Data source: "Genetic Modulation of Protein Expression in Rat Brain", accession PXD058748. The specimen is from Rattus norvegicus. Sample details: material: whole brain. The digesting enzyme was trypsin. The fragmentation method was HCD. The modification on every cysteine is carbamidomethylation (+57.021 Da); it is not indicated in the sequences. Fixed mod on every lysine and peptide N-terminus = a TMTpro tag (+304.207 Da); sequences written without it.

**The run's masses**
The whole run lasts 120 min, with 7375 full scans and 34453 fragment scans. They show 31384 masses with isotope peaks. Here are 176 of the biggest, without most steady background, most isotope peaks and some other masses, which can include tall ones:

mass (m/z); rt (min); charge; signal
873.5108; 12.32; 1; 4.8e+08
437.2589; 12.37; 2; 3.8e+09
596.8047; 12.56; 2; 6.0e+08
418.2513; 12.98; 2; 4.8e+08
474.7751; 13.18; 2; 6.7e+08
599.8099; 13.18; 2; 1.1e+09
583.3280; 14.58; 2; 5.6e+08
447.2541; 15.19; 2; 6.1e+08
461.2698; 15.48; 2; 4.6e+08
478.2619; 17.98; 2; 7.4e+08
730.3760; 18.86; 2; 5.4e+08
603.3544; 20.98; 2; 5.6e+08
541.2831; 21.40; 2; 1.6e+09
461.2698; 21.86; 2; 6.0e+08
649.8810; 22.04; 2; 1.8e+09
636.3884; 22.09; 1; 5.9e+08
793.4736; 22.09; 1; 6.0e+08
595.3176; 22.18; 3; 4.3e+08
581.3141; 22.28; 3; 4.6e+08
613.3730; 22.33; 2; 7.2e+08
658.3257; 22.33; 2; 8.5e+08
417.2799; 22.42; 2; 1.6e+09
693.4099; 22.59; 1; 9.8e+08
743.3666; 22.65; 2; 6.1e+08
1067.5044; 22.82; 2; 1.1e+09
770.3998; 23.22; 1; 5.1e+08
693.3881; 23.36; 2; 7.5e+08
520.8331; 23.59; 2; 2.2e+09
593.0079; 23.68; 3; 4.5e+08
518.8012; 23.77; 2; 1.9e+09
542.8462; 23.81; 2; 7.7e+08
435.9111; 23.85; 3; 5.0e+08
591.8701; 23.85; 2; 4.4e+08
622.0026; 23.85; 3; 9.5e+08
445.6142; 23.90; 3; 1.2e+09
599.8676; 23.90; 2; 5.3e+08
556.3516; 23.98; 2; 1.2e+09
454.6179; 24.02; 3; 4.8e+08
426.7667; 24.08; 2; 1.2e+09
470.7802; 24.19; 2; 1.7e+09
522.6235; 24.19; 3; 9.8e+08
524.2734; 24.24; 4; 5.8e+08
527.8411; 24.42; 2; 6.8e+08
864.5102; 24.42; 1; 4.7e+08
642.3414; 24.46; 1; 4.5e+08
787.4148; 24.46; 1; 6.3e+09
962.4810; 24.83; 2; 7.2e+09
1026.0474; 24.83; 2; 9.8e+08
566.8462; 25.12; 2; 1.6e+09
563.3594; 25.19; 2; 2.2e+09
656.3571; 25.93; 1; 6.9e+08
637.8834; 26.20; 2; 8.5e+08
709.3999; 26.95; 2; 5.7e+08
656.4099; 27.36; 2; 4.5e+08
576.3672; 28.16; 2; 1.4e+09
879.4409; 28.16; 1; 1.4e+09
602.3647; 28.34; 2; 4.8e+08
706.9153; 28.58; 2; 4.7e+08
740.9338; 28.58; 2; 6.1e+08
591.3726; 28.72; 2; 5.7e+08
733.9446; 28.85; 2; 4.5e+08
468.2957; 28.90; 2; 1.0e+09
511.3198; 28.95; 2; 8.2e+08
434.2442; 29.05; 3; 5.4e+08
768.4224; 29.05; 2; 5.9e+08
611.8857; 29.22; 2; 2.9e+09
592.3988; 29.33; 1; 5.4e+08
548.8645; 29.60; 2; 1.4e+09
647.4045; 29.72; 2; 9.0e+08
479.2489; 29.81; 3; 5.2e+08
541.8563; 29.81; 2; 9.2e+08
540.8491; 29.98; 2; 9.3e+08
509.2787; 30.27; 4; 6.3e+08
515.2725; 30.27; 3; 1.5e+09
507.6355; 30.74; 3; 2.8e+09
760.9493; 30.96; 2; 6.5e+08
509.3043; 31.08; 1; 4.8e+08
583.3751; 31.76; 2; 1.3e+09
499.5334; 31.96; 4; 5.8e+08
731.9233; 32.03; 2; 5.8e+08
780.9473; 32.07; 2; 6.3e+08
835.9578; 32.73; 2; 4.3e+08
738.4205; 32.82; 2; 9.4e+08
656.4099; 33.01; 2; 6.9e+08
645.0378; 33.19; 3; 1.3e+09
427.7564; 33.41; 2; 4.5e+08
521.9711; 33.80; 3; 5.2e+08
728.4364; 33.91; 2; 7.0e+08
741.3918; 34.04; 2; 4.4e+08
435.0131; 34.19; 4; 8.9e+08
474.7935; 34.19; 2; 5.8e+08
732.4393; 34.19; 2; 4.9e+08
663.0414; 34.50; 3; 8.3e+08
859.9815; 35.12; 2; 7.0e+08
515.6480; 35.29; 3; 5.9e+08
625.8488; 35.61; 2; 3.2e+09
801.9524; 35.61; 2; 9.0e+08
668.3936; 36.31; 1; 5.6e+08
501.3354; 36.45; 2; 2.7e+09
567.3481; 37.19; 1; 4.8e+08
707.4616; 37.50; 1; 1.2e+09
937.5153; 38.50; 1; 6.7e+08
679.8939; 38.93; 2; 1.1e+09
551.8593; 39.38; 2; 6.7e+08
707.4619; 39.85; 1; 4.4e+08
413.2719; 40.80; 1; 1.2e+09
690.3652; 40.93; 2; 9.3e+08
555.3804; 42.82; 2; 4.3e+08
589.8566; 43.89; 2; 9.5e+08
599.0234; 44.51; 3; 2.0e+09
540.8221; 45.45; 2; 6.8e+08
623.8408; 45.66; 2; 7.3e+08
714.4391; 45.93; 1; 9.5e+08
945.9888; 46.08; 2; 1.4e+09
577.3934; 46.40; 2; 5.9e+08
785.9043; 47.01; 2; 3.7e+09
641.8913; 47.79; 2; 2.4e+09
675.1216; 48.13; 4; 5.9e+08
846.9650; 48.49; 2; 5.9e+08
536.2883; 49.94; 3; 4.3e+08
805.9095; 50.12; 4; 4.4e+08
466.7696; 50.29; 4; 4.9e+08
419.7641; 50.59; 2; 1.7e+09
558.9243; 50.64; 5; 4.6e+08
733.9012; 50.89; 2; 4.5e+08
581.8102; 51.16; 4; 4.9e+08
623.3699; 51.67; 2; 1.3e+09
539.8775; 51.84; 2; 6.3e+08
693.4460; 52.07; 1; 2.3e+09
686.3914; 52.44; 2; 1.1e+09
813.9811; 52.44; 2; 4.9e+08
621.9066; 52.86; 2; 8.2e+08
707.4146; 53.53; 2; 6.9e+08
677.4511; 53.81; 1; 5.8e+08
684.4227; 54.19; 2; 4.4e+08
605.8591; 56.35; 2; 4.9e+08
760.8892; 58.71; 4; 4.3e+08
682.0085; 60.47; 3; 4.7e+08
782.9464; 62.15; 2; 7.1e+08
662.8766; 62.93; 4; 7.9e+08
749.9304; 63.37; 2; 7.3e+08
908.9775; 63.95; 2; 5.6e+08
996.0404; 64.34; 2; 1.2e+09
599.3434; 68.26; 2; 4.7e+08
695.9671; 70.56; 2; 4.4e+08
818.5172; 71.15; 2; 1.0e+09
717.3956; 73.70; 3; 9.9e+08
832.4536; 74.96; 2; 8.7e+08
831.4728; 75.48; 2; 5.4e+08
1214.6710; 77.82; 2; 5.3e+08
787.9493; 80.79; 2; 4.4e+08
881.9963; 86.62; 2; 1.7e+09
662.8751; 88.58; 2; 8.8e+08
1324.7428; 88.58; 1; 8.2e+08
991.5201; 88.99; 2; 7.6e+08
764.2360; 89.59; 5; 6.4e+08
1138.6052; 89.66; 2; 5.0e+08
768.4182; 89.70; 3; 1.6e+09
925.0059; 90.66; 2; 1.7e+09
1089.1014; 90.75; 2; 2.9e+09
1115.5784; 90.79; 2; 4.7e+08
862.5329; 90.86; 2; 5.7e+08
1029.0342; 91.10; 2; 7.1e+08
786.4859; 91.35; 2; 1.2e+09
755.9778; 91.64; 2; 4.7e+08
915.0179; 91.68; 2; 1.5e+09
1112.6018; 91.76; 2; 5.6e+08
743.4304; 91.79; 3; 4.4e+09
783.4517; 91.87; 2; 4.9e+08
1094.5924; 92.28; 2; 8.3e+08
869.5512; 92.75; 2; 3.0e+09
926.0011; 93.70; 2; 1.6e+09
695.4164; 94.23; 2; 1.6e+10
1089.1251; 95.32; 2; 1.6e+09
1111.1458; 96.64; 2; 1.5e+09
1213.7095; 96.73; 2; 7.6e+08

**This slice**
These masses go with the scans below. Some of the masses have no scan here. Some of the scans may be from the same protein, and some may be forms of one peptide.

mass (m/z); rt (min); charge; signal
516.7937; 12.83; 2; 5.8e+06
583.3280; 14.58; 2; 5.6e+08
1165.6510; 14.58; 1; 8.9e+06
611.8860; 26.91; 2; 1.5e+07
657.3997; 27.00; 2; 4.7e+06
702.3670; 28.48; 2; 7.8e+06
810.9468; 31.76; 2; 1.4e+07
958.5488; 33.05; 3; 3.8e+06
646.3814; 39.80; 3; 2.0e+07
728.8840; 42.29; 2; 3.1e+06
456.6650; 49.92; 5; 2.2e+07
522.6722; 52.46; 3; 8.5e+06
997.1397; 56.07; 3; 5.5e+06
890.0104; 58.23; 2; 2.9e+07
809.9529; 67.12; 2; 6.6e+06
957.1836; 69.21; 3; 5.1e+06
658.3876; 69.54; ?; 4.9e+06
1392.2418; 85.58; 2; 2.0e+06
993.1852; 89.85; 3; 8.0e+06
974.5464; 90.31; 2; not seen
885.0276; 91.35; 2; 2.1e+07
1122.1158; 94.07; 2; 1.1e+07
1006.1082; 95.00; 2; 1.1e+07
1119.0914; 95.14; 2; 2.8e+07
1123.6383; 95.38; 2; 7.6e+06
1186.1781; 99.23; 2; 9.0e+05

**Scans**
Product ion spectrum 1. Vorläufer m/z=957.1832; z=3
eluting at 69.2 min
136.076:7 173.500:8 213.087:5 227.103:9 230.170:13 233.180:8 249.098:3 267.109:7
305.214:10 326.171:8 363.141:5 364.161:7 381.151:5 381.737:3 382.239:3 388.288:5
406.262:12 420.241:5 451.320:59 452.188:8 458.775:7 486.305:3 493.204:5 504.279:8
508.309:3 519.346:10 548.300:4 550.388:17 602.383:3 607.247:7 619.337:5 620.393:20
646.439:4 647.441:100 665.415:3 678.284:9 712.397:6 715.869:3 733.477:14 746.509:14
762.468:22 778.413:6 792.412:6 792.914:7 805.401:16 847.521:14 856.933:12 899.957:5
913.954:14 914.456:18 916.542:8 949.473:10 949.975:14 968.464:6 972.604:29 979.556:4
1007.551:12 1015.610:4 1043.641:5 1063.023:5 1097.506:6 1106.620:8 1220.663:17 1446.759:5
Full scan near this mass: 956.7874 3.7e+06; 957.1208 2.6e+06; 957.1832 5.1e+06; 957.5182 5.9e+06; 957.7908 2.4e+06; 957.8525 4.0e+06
Shortlist:
1) TLTLNCVNPEHENAPEVPVK (prob. 0.99)
Matched peaks: internal PE (227.10), internal EH-18 (249.10), internal EH (267.11), whole tag (305.21), internal PEV (326.17), internal HEN-18 (363.14), internal PEH (364.16), internal HEN (381.15), b1 (406.26), y1 (451.32), internal HENA (452.19), internal PEHE (493.20), b2 (519.35), y2 (550.39), b3-18 (602.38), internal PEHEN (607.25), b3 (620.39), y3 (647.44), internal PEHENA (678.28), y10(2+) (712.40), b4 (733.48), y4 (746.51), b11(2+) (792.41), b11(2+)+i (792.91), b5 (847.52), b12(2+) (856.93), b13(2+) (913.95), b13(2+)+i (914.46), b14(2+) (949.47), b14(2+)+i (949.98), y6 (972.60), a6 (979.56), b6 (1007.55), y7 (1043.64), b7 (1106.62), b8 (1220.66), b10 (1446.76)
Probably co-isolated: DQAGEYECSAENDVSFPDVK, 3+, precursor 956.79. Ions: b2 (548.30), b3 (619.34), y3 (665.42), y4 (762.47), b5 (805.40), b6 (968.46), b7 (1097.51)

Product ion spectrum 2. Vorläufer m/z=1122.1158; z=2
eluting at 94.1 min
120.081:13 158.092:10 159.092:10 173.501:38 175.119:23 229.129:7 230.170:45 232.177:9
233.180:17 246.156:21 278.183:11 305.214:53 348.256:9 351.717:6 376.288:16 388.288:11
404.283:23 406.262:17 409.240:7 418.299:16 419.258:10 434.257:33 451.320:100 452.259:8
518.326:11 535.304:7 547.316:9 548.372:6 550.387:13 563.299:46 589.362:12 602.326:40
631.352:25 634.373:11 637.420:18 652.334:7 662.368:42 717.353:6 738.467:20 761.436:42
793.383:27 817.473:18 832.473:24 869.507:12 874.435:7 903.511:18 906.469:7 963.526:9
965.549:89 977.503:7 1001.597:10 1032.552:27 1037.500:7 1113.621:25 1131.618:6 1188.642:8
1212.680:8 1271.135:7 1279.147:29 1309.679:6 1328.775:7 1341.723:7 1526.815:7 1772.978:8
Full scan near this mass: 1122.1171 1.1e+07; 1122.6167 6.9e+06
Shortlist:
1) EEVVAAEVGWMTSVK (prob. 0.99)
Matched peaks: W immonium (159.09), whole tag (305.21), a1 (406.26), b1 (434.26), y1 (451.32), a2 (535.30), y2 (550.39), b2 (563.30), a3 (634.37), y3 (637.42), b3 (662.37), y4 (738.47), b4 (761.44), b5 (832.47), y5 (869.51), b6 (903.51), b7 (1032.55), b8 (1131.62), b9 (1188.64)

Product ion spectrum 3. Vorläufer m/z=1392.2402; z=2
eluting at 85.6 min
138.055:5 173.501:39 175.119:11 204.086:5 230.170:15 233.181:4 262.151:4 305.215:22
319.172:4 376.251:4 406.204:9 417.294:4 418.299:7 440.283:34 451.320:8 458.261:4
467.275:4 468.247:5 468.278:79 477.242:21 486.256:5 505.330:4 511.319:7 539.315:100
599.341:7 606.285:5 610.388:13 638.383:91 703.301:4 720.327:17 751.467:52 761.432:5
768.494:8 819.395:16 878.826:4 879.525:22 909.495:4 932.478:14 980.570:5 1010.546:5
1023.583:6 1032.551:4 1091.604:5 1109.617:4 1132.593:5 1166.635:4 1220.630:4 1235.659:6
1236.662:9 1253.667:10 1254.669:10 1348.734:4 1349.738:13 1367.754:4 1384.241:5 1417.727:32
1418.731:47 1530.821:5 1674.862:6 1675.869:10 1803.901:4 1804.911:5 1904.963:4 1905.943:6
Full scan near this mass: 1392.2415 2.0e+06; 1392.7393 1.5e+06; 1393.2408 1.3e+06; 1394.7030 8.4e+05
Shortlist:
1) YAVLQTEGSIPTSTVIVNEASGSR (prob. 0.99)
Matched peaks: y1 (175.12), y2 (262.15), whole tag (305.22), y3 (319.17), y4 (406.20), a1 (440.28), b1 (468.28), y5 (477.24), internal PTSTV (486.26), a2 (511.32), b2 (539.32), internal PTSTVI (599.34), y6 (606.29), a3 (610.39), b3 (638.38), y7-17 (703.30), y7 (720.33), b4 (751.47), y8 (819.40), b5 (879.53), y9 (932.48), b6 (980.57), b7-18 (1091.60), b7 (1109.62), y11 (1132.59), b8 (1166.64), b9-18 (1235.66), b9-18+i (1236.66), b9 (1253.67), b9+i (1254.67), b10-18 (1348.73), b10-17 (1349.74), y14 (1417.73), y14+i (1418.73), y15 (1530.82), y17 (1674.86), y17+i (1675.87), y18 (1803.90), y18+i (1804.91), y19 (1904.96)

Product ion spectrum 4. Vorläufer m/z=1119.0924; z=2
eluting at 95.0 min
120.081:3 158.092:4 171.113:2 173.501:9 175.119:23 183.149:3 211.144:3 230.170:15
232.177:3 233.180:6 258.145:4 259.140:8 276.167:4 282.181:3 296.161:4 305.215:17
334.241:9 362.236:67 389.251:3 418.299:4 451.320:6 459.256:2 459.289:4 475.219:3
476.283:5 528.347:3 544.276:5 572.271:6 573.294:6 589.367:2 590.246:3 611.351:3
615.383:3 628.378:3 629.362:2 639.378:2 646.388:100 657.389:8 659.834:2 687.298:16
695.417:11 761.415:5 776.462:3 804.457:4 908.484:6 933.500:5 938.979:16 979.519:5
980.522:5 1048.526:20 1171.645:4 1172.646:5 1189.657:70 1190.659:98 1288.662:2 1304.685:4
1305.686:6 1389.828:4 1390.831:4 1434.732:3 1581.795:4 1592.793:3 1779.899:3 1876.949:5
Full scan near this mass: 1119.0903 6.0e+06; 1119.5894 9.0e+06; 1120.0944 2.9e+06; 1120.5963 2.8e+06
Shortlist:
1) GPPTFEDPLAFDGLSLTR (prob. 0.99)
Matched peaks: F immonium (120.08), y1-17 (158.09), internal GL (171.11), y1 (175.12), internal PL-28 (183.15), internal PL (211.14), internal GLS (258.15), y2-17 (259.14), y2 (276.17), internal PLA (282.18), internal PPT (296.16), whole tag (305.22), a1 (334.24), b1 (362.24), y3 (389.25), y4-17 (459.26), b2 (459.29), internal PTFE (475.22), y4 (476.28), a3 (528.35), internal PLAFD (544.28), internal PPTFE (572.27), y5 (589.37), internal PTFED (590.25), y6-18 (628.38), y6-17 (629.36), b4-18 (639.38), y6 (646.39), b4 (657.39), internal PPTFED (687.30), y7 (761.42), a5 (776.46), b5 (804.46), y8 (908.48), b6 (933.50), y9 (979.52), y9+i (980.52), b7 (1048.53), y11-18 (1171.65), y11-18+i (1172.65), y11 (1189.66), y11+i (1190.66), y12 (1304.69), y12+i (1305.69)

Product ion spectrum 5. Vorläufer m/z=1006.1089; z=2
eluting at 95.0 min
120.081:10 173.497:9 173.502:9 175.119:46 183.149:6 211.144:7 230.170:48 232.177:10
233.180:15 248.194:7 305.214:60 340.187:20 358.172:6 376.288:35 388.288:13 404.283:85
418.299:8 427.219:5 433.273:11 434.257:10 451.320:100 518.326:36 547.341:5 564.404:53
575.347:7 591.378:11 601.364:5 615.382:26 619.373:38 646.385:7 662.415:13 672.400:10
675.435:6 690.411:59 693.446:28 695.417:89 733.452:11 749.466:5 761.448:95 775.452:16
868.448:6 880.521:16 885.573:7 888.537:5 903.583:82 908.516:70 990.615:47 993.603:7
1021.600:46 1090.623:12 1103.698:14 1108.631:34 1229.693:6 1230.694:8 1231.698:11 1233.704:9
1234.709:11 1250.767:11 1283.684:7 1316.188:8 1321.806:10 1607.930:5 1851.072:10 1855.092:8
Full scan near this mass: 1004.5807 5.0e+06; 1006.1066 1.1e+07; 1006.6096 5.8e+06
Shortlist:
1) VNTAAFLSPLELK (prob. 0.99)
Matched peaks: F immonium (120.08), internal PL-28 (183.15), internal PL (211.14), whole tag (305.21), internal PLE (340.19), internal NTAA (358.17), a1 (376.29), b1 (404.28), internal SPLE (427.22), y1 (451.32), b2 (518.33), y2 (564.40), a3 (591.38), b3-18 (601.36), b3 (619.37), a4 (662.42), b4-18 (672.40), y3-18 (675.44), b4 (690.41), y3 (693.45), a5 (733.45), b5 (761.45), a6 (880.52), y5-18 (885.57), y5 (903.58), b6 (908.52), y6 (990.62), a7 (993.60), b7 (1021.60), b8-18 (1090.62), y7 (1103.70), b8 (1108.63), y8 (1250.77), y9 (1321.81), y12 (1607.93)

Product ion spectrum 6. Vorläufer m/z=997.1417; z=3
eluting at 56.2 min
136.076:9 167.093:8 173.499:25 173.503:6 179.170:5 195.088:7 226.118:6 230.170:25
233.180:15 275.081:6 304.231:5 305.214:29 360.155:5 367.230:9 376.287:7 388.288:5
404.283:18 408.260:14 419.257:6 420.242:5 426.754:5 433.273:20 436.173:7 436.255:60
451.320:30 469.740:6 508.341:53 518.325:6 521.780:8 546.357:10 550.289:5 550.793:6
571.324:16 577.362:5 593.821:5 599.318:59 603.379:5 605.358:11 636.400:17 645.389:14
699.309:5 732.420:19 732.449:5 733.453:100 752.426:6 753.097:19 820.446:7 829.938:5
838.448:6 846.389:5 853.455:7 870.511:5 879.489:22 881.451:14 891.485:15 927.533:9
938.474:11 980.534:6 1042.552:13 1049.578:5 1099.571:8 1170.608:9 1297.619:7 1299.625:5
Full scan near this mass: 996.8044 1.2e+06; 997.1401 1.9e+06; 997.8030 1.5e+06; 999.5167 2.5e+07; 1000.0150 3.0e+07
Shortlist:
1) QIGEFYGATECNCSIANM(ox)DGK (prob. 0.95)
Matched peaks: Y immonium (136.08), whole tag (305.21), b1 (433.27), y1 (451.32), y2 (508.34), b2 (546.36), b3 (603.38), y3-18 (605.36), b4 (732.42), y5-64 (820.45), b5 (879.49), y6-64 (891.49), b6 (1042.55), b7 (1099.57), b8 (1170.61), y9-18 (1297.62)
Probably co-isolated: MYPGQGPFDTCEDCVGHPQGK, 3+, precursor 996.80. Ions: b2 (599.32), y3 (636.40), y4 (733.45), y5 (870.51), b5 (881.45), y6 (927.53), b6 (938.47)

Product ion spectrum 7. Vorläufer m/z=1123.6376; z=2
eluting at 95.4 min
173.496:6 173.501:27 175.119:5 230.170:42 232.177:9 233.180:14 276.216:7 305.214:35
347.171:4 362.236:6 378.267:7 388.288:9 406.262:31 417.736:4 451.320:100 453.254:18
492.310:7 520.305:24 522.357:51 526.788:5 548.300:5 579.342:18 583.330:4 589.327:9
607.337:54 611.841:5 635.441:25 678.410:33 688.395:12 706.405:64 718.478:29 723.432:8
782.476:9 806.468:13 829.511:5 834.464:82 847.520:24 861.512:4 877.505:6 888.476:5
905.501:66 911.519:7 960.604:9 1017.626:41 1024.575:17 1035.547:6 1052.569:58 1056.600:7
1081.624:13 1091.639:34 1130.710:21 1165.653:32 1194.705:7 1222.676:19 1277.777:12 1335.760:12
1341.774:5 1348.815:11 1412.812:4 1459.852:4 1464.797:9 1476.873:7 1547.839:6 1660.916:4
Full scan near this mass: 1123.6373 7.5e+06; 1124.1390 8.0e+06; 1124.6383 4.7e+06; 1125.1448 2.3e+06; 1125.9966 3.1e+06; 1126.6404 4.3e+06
Shortlist:
1) TNSVQAFLGLEM(ox)LAK (prob. 0.99)
Matched peaks: whole tag (305.21), internal QAF (347.17), a1 (378.27), b1 (406.26), y1 (451.32), a2 (492.31), b2 (520.31), y2 (522.36), a3 (579.34), b3-18 (589.33), b3 (607.34), y3 (635.44), a4 (678.41), b4-18 (688.40), b4 (706.41), y4-64 (718.48), y4 (782.48), a5 (806.47), b5 (834.46), y5-64 (847.52), a6 (877.51), b6-17 (888.48), b6 (905.50), y5 (911.52), y6-64 (960.60), y7-64 (1017.63), a7 (1024.58), b7-17 (1035.55), b7 (1052.57), y7 (1081.62), precursor-64(2+) (1091.64), y8-64 (1130.71), b8 (1165.65), y8 (1194.71), b9 (1222.68), y9-64 (1277.78), b10 (1335.76), y9 (1341.77), y10-64 (1348.82), y10 (1412.81), b11 (1464.80), y11-64 (1476.87), b12-64 (1547.84), b13-64 (1660.92)

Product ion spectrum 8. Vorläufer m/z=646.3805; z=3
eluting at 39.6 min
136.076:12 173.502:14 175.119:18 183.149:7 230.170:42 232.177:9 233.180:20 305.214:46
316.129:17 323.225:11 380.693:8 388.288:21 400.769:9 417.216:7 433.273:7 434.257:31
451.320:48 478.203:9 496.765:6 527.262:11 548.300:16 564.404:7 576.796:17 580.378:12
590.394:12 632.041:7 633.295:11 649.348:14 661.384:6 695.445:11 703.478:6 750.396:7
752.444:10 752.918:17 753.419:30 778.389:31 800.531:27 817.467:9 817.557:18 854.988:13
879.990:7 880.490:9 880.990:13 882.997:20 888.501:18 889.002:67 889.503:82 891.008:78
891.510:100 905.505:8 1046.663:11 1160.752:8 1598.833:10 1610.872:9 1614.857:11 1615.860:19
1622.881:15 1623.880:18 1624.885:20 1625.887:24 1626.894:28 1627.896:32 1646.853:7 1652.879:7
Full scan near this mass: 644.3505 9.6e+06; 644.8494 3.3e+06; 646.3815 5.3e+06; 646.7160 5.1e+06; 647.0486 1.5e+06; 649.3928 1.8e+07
Shortlist:
1) ENTELTQPLRK (prob. 0.99)
Matched peaks: whole tag (305.21), y4-17(2+) (400.77), b1 (434.26), y1 (451.32), b2 (548.30), y7(2+) (580.38), y2-17 (590.39), b3 (649.35), y3-17 (703.48), a4 (750.40), y10(2+) (752.44), b4 (778.39), y4-17 (800.53), y4 (817.56), y6 (1046.66)

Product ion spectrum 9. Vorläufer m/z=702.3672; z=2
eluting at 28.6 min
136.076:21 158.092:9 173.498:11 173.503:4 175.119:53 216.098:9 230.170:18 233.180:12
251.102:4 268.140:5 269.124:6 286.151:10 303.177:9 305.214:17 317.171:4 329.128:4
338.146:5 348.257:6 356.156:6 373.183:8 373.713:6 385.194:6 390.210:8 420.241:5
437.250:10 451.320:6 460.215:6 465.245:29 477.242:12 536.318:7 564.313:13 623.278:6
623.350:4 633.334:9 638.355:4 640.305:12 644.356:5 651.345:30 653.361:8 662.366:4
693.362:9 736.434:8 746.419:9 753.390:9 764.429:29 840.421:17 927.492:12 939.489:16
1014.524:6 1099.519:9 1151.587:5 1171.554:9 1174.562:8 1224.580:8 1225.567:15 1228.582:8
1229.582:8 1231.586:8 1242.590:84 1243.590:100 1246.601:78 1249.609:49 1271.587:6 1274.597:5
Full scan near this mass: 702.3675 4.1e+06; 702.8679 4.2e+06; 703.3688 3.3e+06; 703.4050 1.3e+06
Shortlist:
1) CVSIYSSQR (prob. 0.99)
Matched peaks: Y immonium (136.08), y1-17 (158.09), y1 (175.12), y2-17 (286.15), y2 (303.18), whole tag (305.21), y3-17 (373.18), y3 (390.21), a1 (437.25), y4-17 (460.22), b1 (465.25), y4 (477.24), a2 (536.32), b2 (564.31), y5-17 (623.28), a3 (623.35), b3-18 (633.33), y5 (640.31), b3 (651.35), precursor-18(2+) (693.36), a4 (736.43), b4-18 (746.42), y6 (753.39), b4 (764.43), y7 (840.42), b5 (927.49), y8 (939.49), b6 (1014.52)

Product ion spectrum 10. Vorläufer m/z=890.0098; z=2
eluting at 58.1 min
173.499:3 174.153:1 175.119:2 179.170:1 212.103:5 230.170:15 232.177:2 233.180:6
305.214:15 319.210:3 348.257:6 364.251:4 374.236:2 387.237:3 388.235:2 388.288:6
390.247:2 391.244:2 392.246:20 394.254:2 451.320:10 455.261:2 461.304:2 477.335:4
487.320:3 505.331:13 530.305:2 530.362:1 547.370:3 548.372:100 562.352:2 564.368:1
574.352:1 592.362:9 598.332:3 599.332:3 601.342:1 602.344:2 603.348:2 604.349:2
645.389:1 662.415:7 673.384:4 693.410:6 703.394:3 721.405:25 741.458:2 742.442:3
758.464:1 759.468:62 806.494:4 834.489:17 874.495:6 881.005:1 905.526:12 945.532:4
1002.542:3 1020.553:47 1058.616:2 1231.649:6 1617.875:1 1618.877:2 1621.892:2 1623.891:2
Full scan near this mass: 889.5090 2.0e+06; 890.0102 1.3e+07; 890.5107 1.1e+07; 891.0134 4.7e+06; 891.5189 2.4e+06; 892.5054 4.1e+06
Shortlist:
1) SLSELADPNPK (prob. 0.99)
Matched peaks: internal PN (212.10), whole tag (305.21), a1 (364.25), b1 (392.25), y1 (451.32), a2 (477.34), b2-18 (487.32), b2 (505.33), y2-18 (530.36), y2 (548.37), a3 (564.37), b3-18 (574.35), b3 (592.36), y3-17 (645.39), y3 (662.42), a4 (693.41), b4-18 (703.39), b4 (721.41), y4-18 (741.46), y4-17 (742.44), y4 (759.47), a5 (806.49), b5 (834.49), y5 (874.50), precursor-18(2+) (881.01), b6 (905.53), y6 (945.53), b7-18 (1002.54), b7 (1020.55), y7 (1058.62), b9 (1231.65)

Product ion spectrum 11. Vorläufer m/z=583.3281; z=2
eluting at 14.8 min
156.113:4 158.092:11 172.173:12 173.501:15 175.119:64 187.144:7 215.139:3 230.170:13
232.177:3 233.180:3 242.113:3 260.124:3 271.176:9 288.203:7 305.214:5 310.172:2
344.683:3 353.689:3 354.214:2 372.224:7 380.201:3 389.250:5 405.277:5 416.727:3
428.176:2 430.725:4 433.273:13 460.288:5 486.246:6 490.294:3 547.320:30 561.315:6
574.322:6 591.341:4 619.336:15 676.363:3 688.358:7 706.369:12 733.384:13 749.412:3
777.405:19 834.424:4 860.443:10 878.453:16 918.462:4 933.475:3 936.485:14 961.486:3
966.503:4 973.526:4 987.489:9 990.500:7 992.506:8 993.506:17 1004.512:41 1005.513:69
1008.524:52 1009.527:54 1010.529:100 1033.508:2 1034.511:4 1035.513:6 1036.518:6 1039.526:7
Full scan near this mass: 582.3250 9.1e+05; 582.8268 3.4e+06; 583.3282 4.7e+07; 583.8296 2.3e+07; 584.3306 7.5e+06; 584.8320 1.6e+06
Shortlist:
1) QGESATLR (prob. 0.99)
Matched peaks: y1-17 (158.09), y1 (175.12), internal SAT-18 (242.11), internal SAT (260.12), y2-17 (271.18), y2 (288.20), whole tag (305.21), y3-17 (372.22), y3 (389.25), a1 (405.28), b1 (433.27), y4 (460.29), b2 (490.29), y5 (547.32), precursor-18(2+) (574.32), a3 (591.34), b3 (619.34), y6 (676.36), b4-18 (688.36), b4 (706.37), y7 (733.38), a5 (749.41), b5 (777.41), b6-18 (860.44), b6 (878.45), b7-18 (973.53)

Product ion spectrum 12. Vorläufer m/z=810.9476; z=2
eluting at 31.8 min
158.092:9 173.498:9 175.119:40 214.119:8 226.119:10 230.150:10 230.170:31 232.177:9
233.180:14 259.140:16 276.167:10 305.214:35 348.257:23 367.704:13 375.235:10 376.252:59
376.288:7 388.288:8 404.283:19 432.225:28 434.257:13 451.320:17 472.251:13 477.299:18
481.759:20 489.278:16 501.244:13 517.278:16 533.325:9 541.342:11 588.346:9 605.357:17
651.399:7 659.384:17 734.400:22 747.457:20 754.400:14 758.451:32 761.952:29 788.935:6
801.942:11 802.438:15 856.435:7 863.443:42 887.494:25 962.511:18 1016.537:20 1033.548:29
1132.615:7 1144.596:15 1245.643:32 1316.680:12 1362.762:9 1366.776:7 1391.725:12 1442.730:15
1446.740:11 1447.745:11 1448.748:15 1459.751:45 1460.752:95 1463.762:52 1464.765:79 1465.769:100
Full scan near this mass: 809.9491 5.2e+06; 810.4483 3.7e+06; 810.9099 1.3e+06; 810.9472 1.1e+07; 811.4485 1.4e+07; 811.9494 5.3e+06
Shortlist:
1) ATQEEVAVNVTR (prob. 0.99)
Matched peaks: y1-17 (158.09), y1 (175.12), y2-17 (259.14), y2 (276.17), whole tag (305.21), a1 (348.26), y3 (375.24), b1 (376.25), y4-17 (472.25), b2 (477.30), y4 (489.28), y5 (588.35), b3 (605.36), y6 (659.38), b4 (734.40), y7 (758.45), precursor-18(2+) (801.94), precursor-17(2+) (802.44), b5 (863.44), y8 (887.49), b6 (962.51), y9 (1016.54), b7 (1033.55), b8 (1132.62), y10 (1144.60), y11 (1245.64)

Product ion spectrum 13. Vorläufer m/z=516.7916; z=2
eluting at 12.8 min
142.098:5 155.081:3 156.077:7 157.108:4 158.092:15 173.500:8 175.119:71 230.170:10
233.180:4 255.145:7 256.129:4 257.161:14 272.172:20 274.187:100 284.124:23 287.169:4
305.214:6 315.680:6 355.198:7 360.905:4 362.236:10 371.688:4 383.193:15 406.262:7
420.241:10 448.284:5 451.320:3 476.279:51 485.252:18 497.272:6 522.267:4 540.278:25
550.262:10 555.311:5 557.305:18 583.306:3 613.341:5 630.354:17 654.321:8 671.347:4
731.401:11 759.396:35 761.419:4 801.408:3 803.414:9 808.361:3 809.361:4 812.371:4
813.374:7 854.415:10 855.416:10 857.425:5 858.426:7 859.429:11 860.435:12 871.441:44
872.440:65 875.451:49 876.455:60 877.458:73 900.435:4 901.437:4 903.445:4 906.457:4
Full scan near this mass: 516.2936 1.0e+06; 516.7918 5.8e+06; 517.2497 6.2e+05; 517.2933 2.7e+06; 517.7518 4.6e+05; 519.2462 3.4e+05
Shortlist:
1) GNPGEVR (prob. 0.95)
Matched peaks: y1-18 (157.11), y1-17 (158.09), y1 (175.12), y2-17 (257.16), y2 (274.19), internal PGE (284.12), whole tag (305.21), b1 (362.24), internal PGEV (383.19), a2 (448.28), b2 (476.28), y5-17 (540.28), y5 (557.31), b4 (630.35), y6-17 (654.32), y6 (671.35), a5 (731.40), b5 (759.40)

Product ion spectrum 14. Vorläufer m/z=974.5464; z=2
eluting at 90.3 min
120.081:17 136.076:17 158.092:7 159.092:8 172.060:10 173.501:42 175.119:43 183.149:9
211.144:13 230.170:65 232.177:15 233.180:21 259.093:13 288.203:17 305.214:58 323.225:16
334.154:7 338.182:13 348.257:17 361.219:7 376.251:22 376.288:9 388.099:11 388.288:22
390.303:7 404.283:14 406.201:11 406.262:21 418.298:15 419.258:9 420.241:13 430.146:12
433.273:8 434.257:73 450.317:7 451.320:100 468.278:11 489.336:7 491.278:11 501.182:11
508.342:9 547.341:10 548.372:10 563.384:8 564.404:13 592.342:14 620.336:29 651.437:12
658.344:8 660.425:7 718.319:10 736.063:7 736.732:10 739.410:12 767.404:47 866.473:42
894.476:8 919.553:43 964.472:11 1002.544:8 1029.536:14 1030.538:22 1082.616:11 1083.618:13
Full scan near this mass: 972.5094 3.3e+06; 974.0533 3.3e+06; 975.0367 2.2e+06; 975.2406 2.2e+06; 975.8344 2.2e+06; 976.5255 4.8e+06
Shortlist:
1) EWFVYPGNSLK (prob. 0.99)
Matched peaks: F immonium (120.08), Y immonium (136.08), W immonium (159.09), whole tag (305.21), a1 (406.26), b1 (434.26), y1 (451.32), y2 (564.40), a2 (592.34), b2 (620.34), y3 (651.44), a3 (739.41), b3 (767.40), b4 (866.47), y6 (919.55), b5 (1029.54), y7 (1082.62), y7+i (1083.62)

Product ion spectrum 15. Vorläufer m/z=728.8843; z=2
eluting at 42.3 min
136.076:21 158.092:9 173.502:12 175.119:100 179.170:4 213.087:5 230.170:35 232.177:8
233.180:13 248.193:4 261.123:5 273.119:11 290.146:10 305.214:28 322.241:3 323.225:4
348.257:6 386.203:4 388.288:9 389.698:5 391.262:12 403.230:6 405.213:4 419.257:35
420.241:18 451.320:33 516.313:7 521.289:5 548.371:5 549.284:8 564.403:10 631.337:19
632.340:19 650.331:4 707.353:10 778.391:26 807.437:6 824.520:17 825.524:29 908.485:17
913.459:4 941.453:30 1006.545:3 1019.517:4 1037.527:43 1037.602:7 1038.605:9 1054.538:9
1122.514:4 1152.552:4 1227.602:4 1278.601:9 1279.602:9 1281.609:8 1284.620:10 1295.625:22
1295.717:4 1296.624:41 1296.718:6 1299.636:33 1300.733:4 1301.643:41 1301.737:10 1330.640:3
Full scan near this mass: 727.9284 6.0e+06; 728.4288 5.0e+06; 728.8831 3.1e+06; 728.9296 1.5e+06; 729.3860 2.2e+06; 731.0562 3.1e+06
Shortlist:
1) DETGAYLIDR (prob. 0.99)
Matched peaks: Y immonium (136.08), y1-17 (158.09), y1 (175.12), y2-17 (273.12), y2 (290.15), whole tag (305.21), y3-17 (386.20), y3 (403.23), internal GAYL (405.21), b1 (420.24), y4 (516.31), a2 (521.29), b2 (549.28), b3 (650.33), b4 (707.35), b5 (778.39), y7 (807.44), y8 (908.49), a6 (913.46), b6 (941.45), y9-18 (1019.52), y9 (1037.53), b7 (1054.54)

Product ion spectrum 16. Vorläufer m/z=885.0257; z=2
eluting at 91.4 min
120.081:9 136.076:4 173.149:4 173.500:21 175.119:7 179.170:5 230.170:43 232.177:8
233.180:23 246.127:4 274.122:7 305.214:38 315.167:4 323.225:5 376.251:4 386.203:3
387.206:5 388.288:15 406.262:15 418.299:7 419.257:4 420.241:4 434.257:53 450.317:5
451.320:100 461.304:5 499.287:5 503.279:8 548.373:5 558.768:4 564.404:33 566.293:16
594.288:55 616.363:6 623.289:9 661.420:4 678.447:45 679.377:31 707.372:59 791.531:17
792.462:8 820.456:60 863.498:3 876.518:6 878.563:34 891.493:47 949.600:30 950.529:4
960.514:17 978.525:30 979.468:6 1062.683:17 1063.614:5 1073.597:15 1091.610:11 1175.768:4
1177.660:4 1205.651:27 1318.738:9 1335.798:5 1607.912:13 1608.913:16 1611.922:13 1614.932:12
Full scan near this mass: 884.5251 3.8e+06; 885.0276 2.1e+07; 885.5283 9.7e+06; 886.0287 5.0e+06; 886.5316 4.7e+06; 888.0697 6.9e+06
Shortlist:
1) ECILASLNIK (prob. 0.99)
Matched peaks: internal CI-28 (246.13), internal CI (274.12), whole tag (305.21), internal SLN (315.17), internal ASLN (386.20), internal CIL (387.21), a1 (406.26), b1 (434.26), y1 (451.32), y2 (564.40), a2 (566.29), b2 (594.29), y3-17 (661.42), y3 (678.45), a3 (679.38), b3 (707.37), y4 (791.53), a4 (792.46), b4 (820.46), a5 (863.50), precursor-17(2+) (876.52), y5 (878.56), b5 (891.49), y6 (949.60), a6 (950.53), b6-18 (960.51), b6 (978.53), y7 (1062.68), a7 (1063.61), b7-18 (1073.60), b7 (1091.61), y8 (1175.77), a8 (1177.66), b8 (1205.65), b9 (1318.74), y9 (1335.80)

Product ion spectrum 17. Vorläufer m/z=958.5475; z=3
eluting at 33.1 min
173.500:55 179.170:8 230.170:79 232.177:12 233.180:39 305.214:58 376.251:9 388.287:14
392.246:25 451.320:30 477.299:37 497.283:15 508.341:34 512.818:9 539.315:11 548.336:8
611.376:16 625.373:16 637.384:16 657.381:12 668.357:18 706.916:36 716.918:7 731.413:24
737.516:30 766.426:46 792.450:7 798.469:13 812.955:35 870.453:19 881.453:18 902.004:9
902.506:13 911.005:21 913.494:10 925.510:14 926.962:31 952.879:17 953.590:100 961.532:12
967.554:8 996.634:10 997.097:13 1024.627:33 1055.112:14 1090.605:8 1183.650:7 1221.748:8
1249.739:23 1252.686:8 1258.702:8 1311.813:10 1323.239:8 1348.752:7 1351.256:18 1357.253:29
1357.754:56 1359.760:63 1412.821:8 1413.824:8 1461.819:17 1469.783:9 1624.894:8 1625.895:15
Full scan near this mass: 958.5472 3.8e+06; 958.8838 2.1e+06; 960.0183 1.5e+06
Shortlist:
1) KTDAPQPDVKDEEGK (prob. 0.99)
Matched peaks: whole tag (305.21), y1 (451.32), b3(2+) (477.30), y2 (508.34), b4(2+) (512.82), internal KD (548.34), b6(2+) (625.37), y3 (637.38), y6(2+) (657.38), y7(2+) (706.92), b8(2+) (731.41), b1 (737.52), y4 (766.43), y9(2+) (812.96), y5 (881.45), y11(2+) (925.51), precursor-17(3+) (952.88), b3 (953.59), a4 (996.63), b10(2+) (997.10), b4 (1024.63), b13(2+) (1183.65), a6 (1221.75), b6 (1249.74), y7 (1412.82), y7+i (1413.82), b8 (1461.82), y9 (1624.89)

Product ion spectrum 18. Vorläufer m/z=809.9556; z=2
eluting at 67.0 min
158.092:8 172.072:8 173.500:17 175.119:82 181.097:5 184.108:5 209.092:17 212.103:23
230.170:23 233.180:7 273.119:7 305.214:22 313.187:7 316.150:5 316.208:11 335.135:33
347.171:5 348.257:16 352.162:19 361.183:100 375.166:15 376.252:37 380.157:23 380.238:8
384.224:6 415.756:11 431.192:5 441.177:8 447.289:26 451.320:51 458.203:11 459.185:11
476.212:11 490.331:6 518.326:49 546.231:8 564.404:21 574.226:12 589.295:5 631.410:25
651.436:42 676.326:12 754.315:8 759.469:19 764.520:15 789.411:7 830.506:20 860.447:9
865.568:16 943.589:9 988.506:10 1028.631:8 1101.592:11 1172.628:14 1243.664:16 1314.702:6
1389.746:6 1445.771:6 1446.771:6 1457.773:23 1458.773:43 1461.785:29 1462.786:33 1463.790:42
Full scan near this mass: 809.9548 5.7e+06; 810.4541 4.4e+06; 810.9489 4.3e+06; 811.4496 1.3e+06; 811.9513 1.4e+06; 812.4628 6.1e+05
Shortlist:
1) AAAIQAISLDADR (prob. 0.99)
Matched peaks: y1-17 (158.09), y1 (175.12), y2-17 (273.12), whole tag (305.21), internal AIQ (313.19), internal SLD (316.15), a1 (348.26), y3 (361.18), b1 (376.25), internal AAIQ (384.22), b2 (447.29), y4-18 (458.20), y4-17 (459.19), y4 (476.21), a3 (490.33), b3 (518.33), y5 (589.30), b4 (631.41), y6 (676.33), b5 (759.47), y7 (789.41), b6 (830.51), y8 (860.45), b7 (943.59), y9 (988.51), y10 (1101.59), y11 (1172.63), y12 (1243.66)

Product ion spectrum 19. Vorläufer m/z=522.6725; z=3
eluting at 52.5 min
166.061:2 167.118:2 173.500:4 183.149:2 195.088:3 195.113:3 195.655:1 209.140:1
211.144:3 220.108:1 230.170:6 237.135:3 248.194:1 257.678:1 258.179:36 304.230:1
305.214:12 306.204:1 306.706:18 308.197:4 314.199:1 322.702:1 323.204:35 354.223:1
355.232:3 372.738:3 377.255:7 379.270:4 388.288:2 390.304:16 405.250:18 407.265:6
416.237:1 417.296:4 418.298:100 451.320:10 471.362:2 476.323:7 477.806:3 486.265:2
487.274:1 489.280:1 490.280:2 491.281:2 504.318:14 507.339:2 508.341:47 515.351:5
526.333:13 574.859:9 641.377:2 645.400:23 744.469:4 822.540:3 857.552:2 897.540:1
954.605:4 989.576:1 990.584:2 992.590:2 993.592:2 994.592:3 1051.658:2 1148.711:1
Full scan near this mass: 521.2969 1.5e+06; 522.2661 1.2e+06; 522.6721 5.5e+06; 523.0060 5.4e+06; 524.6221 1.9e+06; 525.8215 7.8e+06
Shortlist:
1) IPPPLVHGK (prob. 0.99)
Matched peaks: internal PP-28 (167.12), internal PL-28 (183.15), internal HG (195.09), internal PP (195.11), internal VH-28 (209.14), internal PL (211.14), internal VH (237.14), whole tag (305.21), internal PPL (308.20), y3(2+) (323.20), y4(2+) (372.74), a1 (390.30), internal PPPL (405.25), internal PPLV (407.27), b1 (418.30), y1 (451.32), y6(2+) (477.81), internal PPPLV (504.32), y2 (508.34), b2 (515.35), y7(2+) (526.33), y8(2+) (574.86), internal PPPLVH (641.38), y3 (645.40), y4 (744.47), b5 (822.54), y5 (857.55), y6 (954.61), y7 (1051.66), y8 (1148.71)

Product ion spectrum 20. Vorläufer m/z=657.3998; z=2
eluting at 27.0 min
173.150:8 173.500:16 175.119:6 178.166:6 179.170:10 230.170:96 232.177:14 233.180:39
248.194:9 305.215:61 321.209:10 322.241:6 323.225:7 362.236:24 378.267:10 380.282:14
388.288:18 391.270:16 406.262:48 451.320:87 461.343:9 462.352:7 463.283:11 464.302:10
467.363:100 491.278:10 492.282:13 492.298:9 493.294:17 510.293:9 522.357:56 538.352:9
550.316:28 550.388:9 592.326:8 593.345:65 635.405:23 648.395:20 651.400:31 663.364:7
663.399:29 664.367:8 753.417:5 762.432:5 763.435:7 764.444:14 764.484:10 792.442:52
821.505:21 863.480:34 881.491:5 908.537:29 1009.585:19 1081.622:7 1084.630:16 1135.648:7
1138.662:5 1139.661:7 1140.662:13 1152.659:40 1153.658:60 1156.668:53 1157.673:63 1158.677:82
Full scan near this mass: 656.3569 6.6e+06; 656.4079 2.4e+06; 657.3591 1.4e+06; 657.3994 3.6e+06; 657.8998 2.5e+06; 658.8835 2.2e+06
Shortlist:
1) TSGLEAK (prob. 0.99)
Matched peaks: whole tag (305.22), a1 (378.27), b1 (406.26), y1 (451.32), b2 (493.29), y2 (522.36), b3 (550.32), a4 (635.41), precursor-18(2+) (648.40), y3 (651.40), b4 (663.40), a5 (764.44), y4 (764.48), b5 (792.44), y5 (821.51), b6 (863.48), y6 (908.54)

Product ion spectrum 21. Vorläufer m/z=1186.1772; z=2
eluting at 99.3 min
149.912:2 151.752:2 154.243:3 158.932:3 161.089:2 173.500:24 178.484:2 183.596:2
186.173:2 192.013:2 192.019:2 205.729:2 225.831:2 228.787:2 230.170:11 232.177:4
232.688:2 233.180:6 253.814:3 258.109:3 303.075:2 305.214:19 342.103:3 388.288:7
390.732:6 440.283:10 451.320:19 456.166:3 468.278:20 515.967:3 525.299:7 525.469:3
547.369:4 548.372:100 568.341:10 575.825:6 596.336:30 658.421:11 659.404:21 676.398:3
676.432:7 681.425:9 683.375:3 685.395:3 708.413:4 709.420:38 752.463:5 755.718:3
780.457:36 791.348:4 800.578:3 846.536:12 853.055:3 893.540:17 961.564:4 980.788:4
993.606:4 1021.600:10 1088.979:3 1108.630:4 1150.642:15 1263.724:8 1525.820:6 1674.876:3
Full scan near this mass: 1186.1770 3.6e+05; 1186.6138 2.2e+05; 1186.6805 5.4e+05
Shortlist:
1) YGALALQEIFDGIQPK (prob. 0.99)
Matched peaks: internal QE (258.11), whole tag (305.21), a1 (440.28), y1 (451.32), b1 (468.28), b2 (525.30), y2 (548.37), a3 (568.34), b3 (596.34), y3-18 (658.42), y3-17 (659.40), y3 (676.43), a4 (681.43), b4 (709.42), a5 (752.46), b5 (780.46), y5 (846.54), b6 (893.54), y6 (961.56), a7 (993.61), b7 (1021.60), y7 (1108.63), b8 (1150.64), b9 (1263.72), b11 (1525.82)

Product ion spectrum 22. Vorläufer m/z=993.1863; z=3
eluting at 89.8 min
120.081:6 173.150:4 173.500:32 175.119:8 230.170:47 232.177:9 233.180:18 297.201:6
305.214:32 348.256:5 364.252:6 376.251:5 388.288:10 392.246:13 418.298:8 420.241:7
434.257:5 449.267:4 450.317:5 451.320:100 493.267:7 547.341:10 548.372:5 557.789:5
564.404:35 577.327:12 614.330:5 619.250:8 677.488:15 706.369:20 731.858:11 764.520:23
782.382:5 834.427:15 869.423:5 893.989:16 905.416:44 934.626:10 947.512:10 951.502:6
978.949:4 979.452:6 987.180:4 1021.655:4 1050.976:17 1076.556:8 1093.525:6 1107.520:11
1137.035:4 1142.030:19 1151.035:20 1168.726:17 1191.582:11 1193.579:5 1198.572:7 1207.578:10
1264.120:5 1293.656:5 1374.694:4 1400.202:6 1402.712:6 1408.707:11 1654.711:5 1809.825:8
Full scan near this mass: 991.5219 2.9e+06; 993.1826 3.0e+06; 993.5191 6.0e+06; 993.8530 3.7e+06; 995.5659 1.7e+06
Shortlist:
1) SGQEQIEDRDTMDFSGLSLIK (prob. 0.99)
Matched peaks: F immonium (120.08), whole tag (305.21), a1 (364.25), b1 (392.25), b2 (449.27), y1 (451.32), y2 (564.40), b3 (577.33), y3 (677.49), b4 (706.37), b10(2+) (731.86), y4 (764.52), b11(2+) (782.38), b5 (834.43), y13(2+) (893.99), b13(2+) (905.42), y6 (934.63), b6 (947.51), y14(2+) (951.50), b14(2+) (978.95), b14(2+)+i (979.45), precursor-18(3+) (987.18), y7 (1021.66), b16(2+) (1050.98), b7 (1076.56), b17(2+) (1107.52), b18-18(2+) (1142.03), b18(2+) (1151.04), y8 (1168.73), b8 (1191.58), b19-18(2+) (1198.57), b19(2+) (1207.58), b20(2+) (1264.12), y20(2+) (1293.66), b13 (1809.83)

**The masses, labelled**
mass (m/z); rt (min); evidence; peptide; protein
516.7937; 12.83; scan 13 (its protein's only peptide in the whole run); GNPGEVR; Ighmbp2 (rests on one peptide)
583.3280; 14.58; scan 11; QGESATLR; Ntm (or a close relative)
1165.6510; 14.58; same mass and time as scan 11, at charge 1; QGESATLR; Ntm (or a close relative)
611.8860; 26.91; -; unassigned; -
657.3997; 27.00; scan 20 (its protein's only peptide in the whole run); TSGLEAK; Gfra1 (rests on one peptide)
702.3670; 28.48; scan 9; CVSIYSSQR; Sema7a
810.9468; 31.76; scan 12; ATQEEVAVNVTR; Dock9
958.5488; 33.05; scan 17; KTDAPQPDVKDEEGK; Canx
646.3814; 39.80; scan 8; ENTELTQPLRK; Afdn
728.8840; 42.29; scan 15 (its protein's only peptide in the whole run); DETGAYLIDR; Kctd5 (rests on one peptide)
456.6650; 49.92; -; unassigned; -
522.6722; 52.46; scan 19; IPPPLVHGK; Ckmt1
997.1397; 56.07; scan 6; QIGEFYGATECNCSIANM(ox)DGK; Slc27a1
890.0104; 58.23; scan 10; SLSELADPNPK; Psd
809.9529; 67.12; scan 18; AAAIQAISLDADR; Sema7a
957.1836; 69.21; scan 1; TLTLNCVNPEHENAPEVPVK; Plxna1
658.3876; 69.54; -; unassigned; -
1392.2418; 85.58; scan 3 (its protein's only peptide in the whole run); YAVLQTEGSIPTSTVIVNEASGSR; Khk (or a close relative) (rests on one peptide)
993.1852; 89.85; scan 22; SGQEQIEDRDTMDFSGLSLIK; Hip1r
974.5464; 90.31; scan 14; EWFVYPGNSLK; Fam120b
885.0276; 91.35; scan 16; ECILASLNIK; Kcnma1
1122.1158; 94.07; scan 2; EEVVAAEVGWMTSVK; Kcnma1
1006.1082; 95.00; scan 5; VNTAAFLSPLELK; Cd2ap
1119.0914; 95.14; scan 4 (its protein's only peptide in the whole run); GPPTFEDPLAFDGLSLTR; Evi5l (rests on one peptide)
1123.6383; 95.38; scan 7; TNSVQAFLGLEM(ox)LAK; Synj1
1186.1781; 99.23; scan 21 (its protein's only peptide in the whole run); YGALALQEIFDGIQPK; Cse1l (rests on one peptide)

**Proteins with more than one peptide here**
- Scans 2 and 16: 2 peptides of Calcium-activated potassium channel subunit alpha-1 (Kcnma1, Q62976). These scans cover residues 150-164 and 889-898 of its 1209 residues.
- Scans 9 and 18: 2 peptides of Semaphorin-7A (Sema7a, A6J4Y5). These scans cover residues 460-472 and 518-526 of its 666 residues.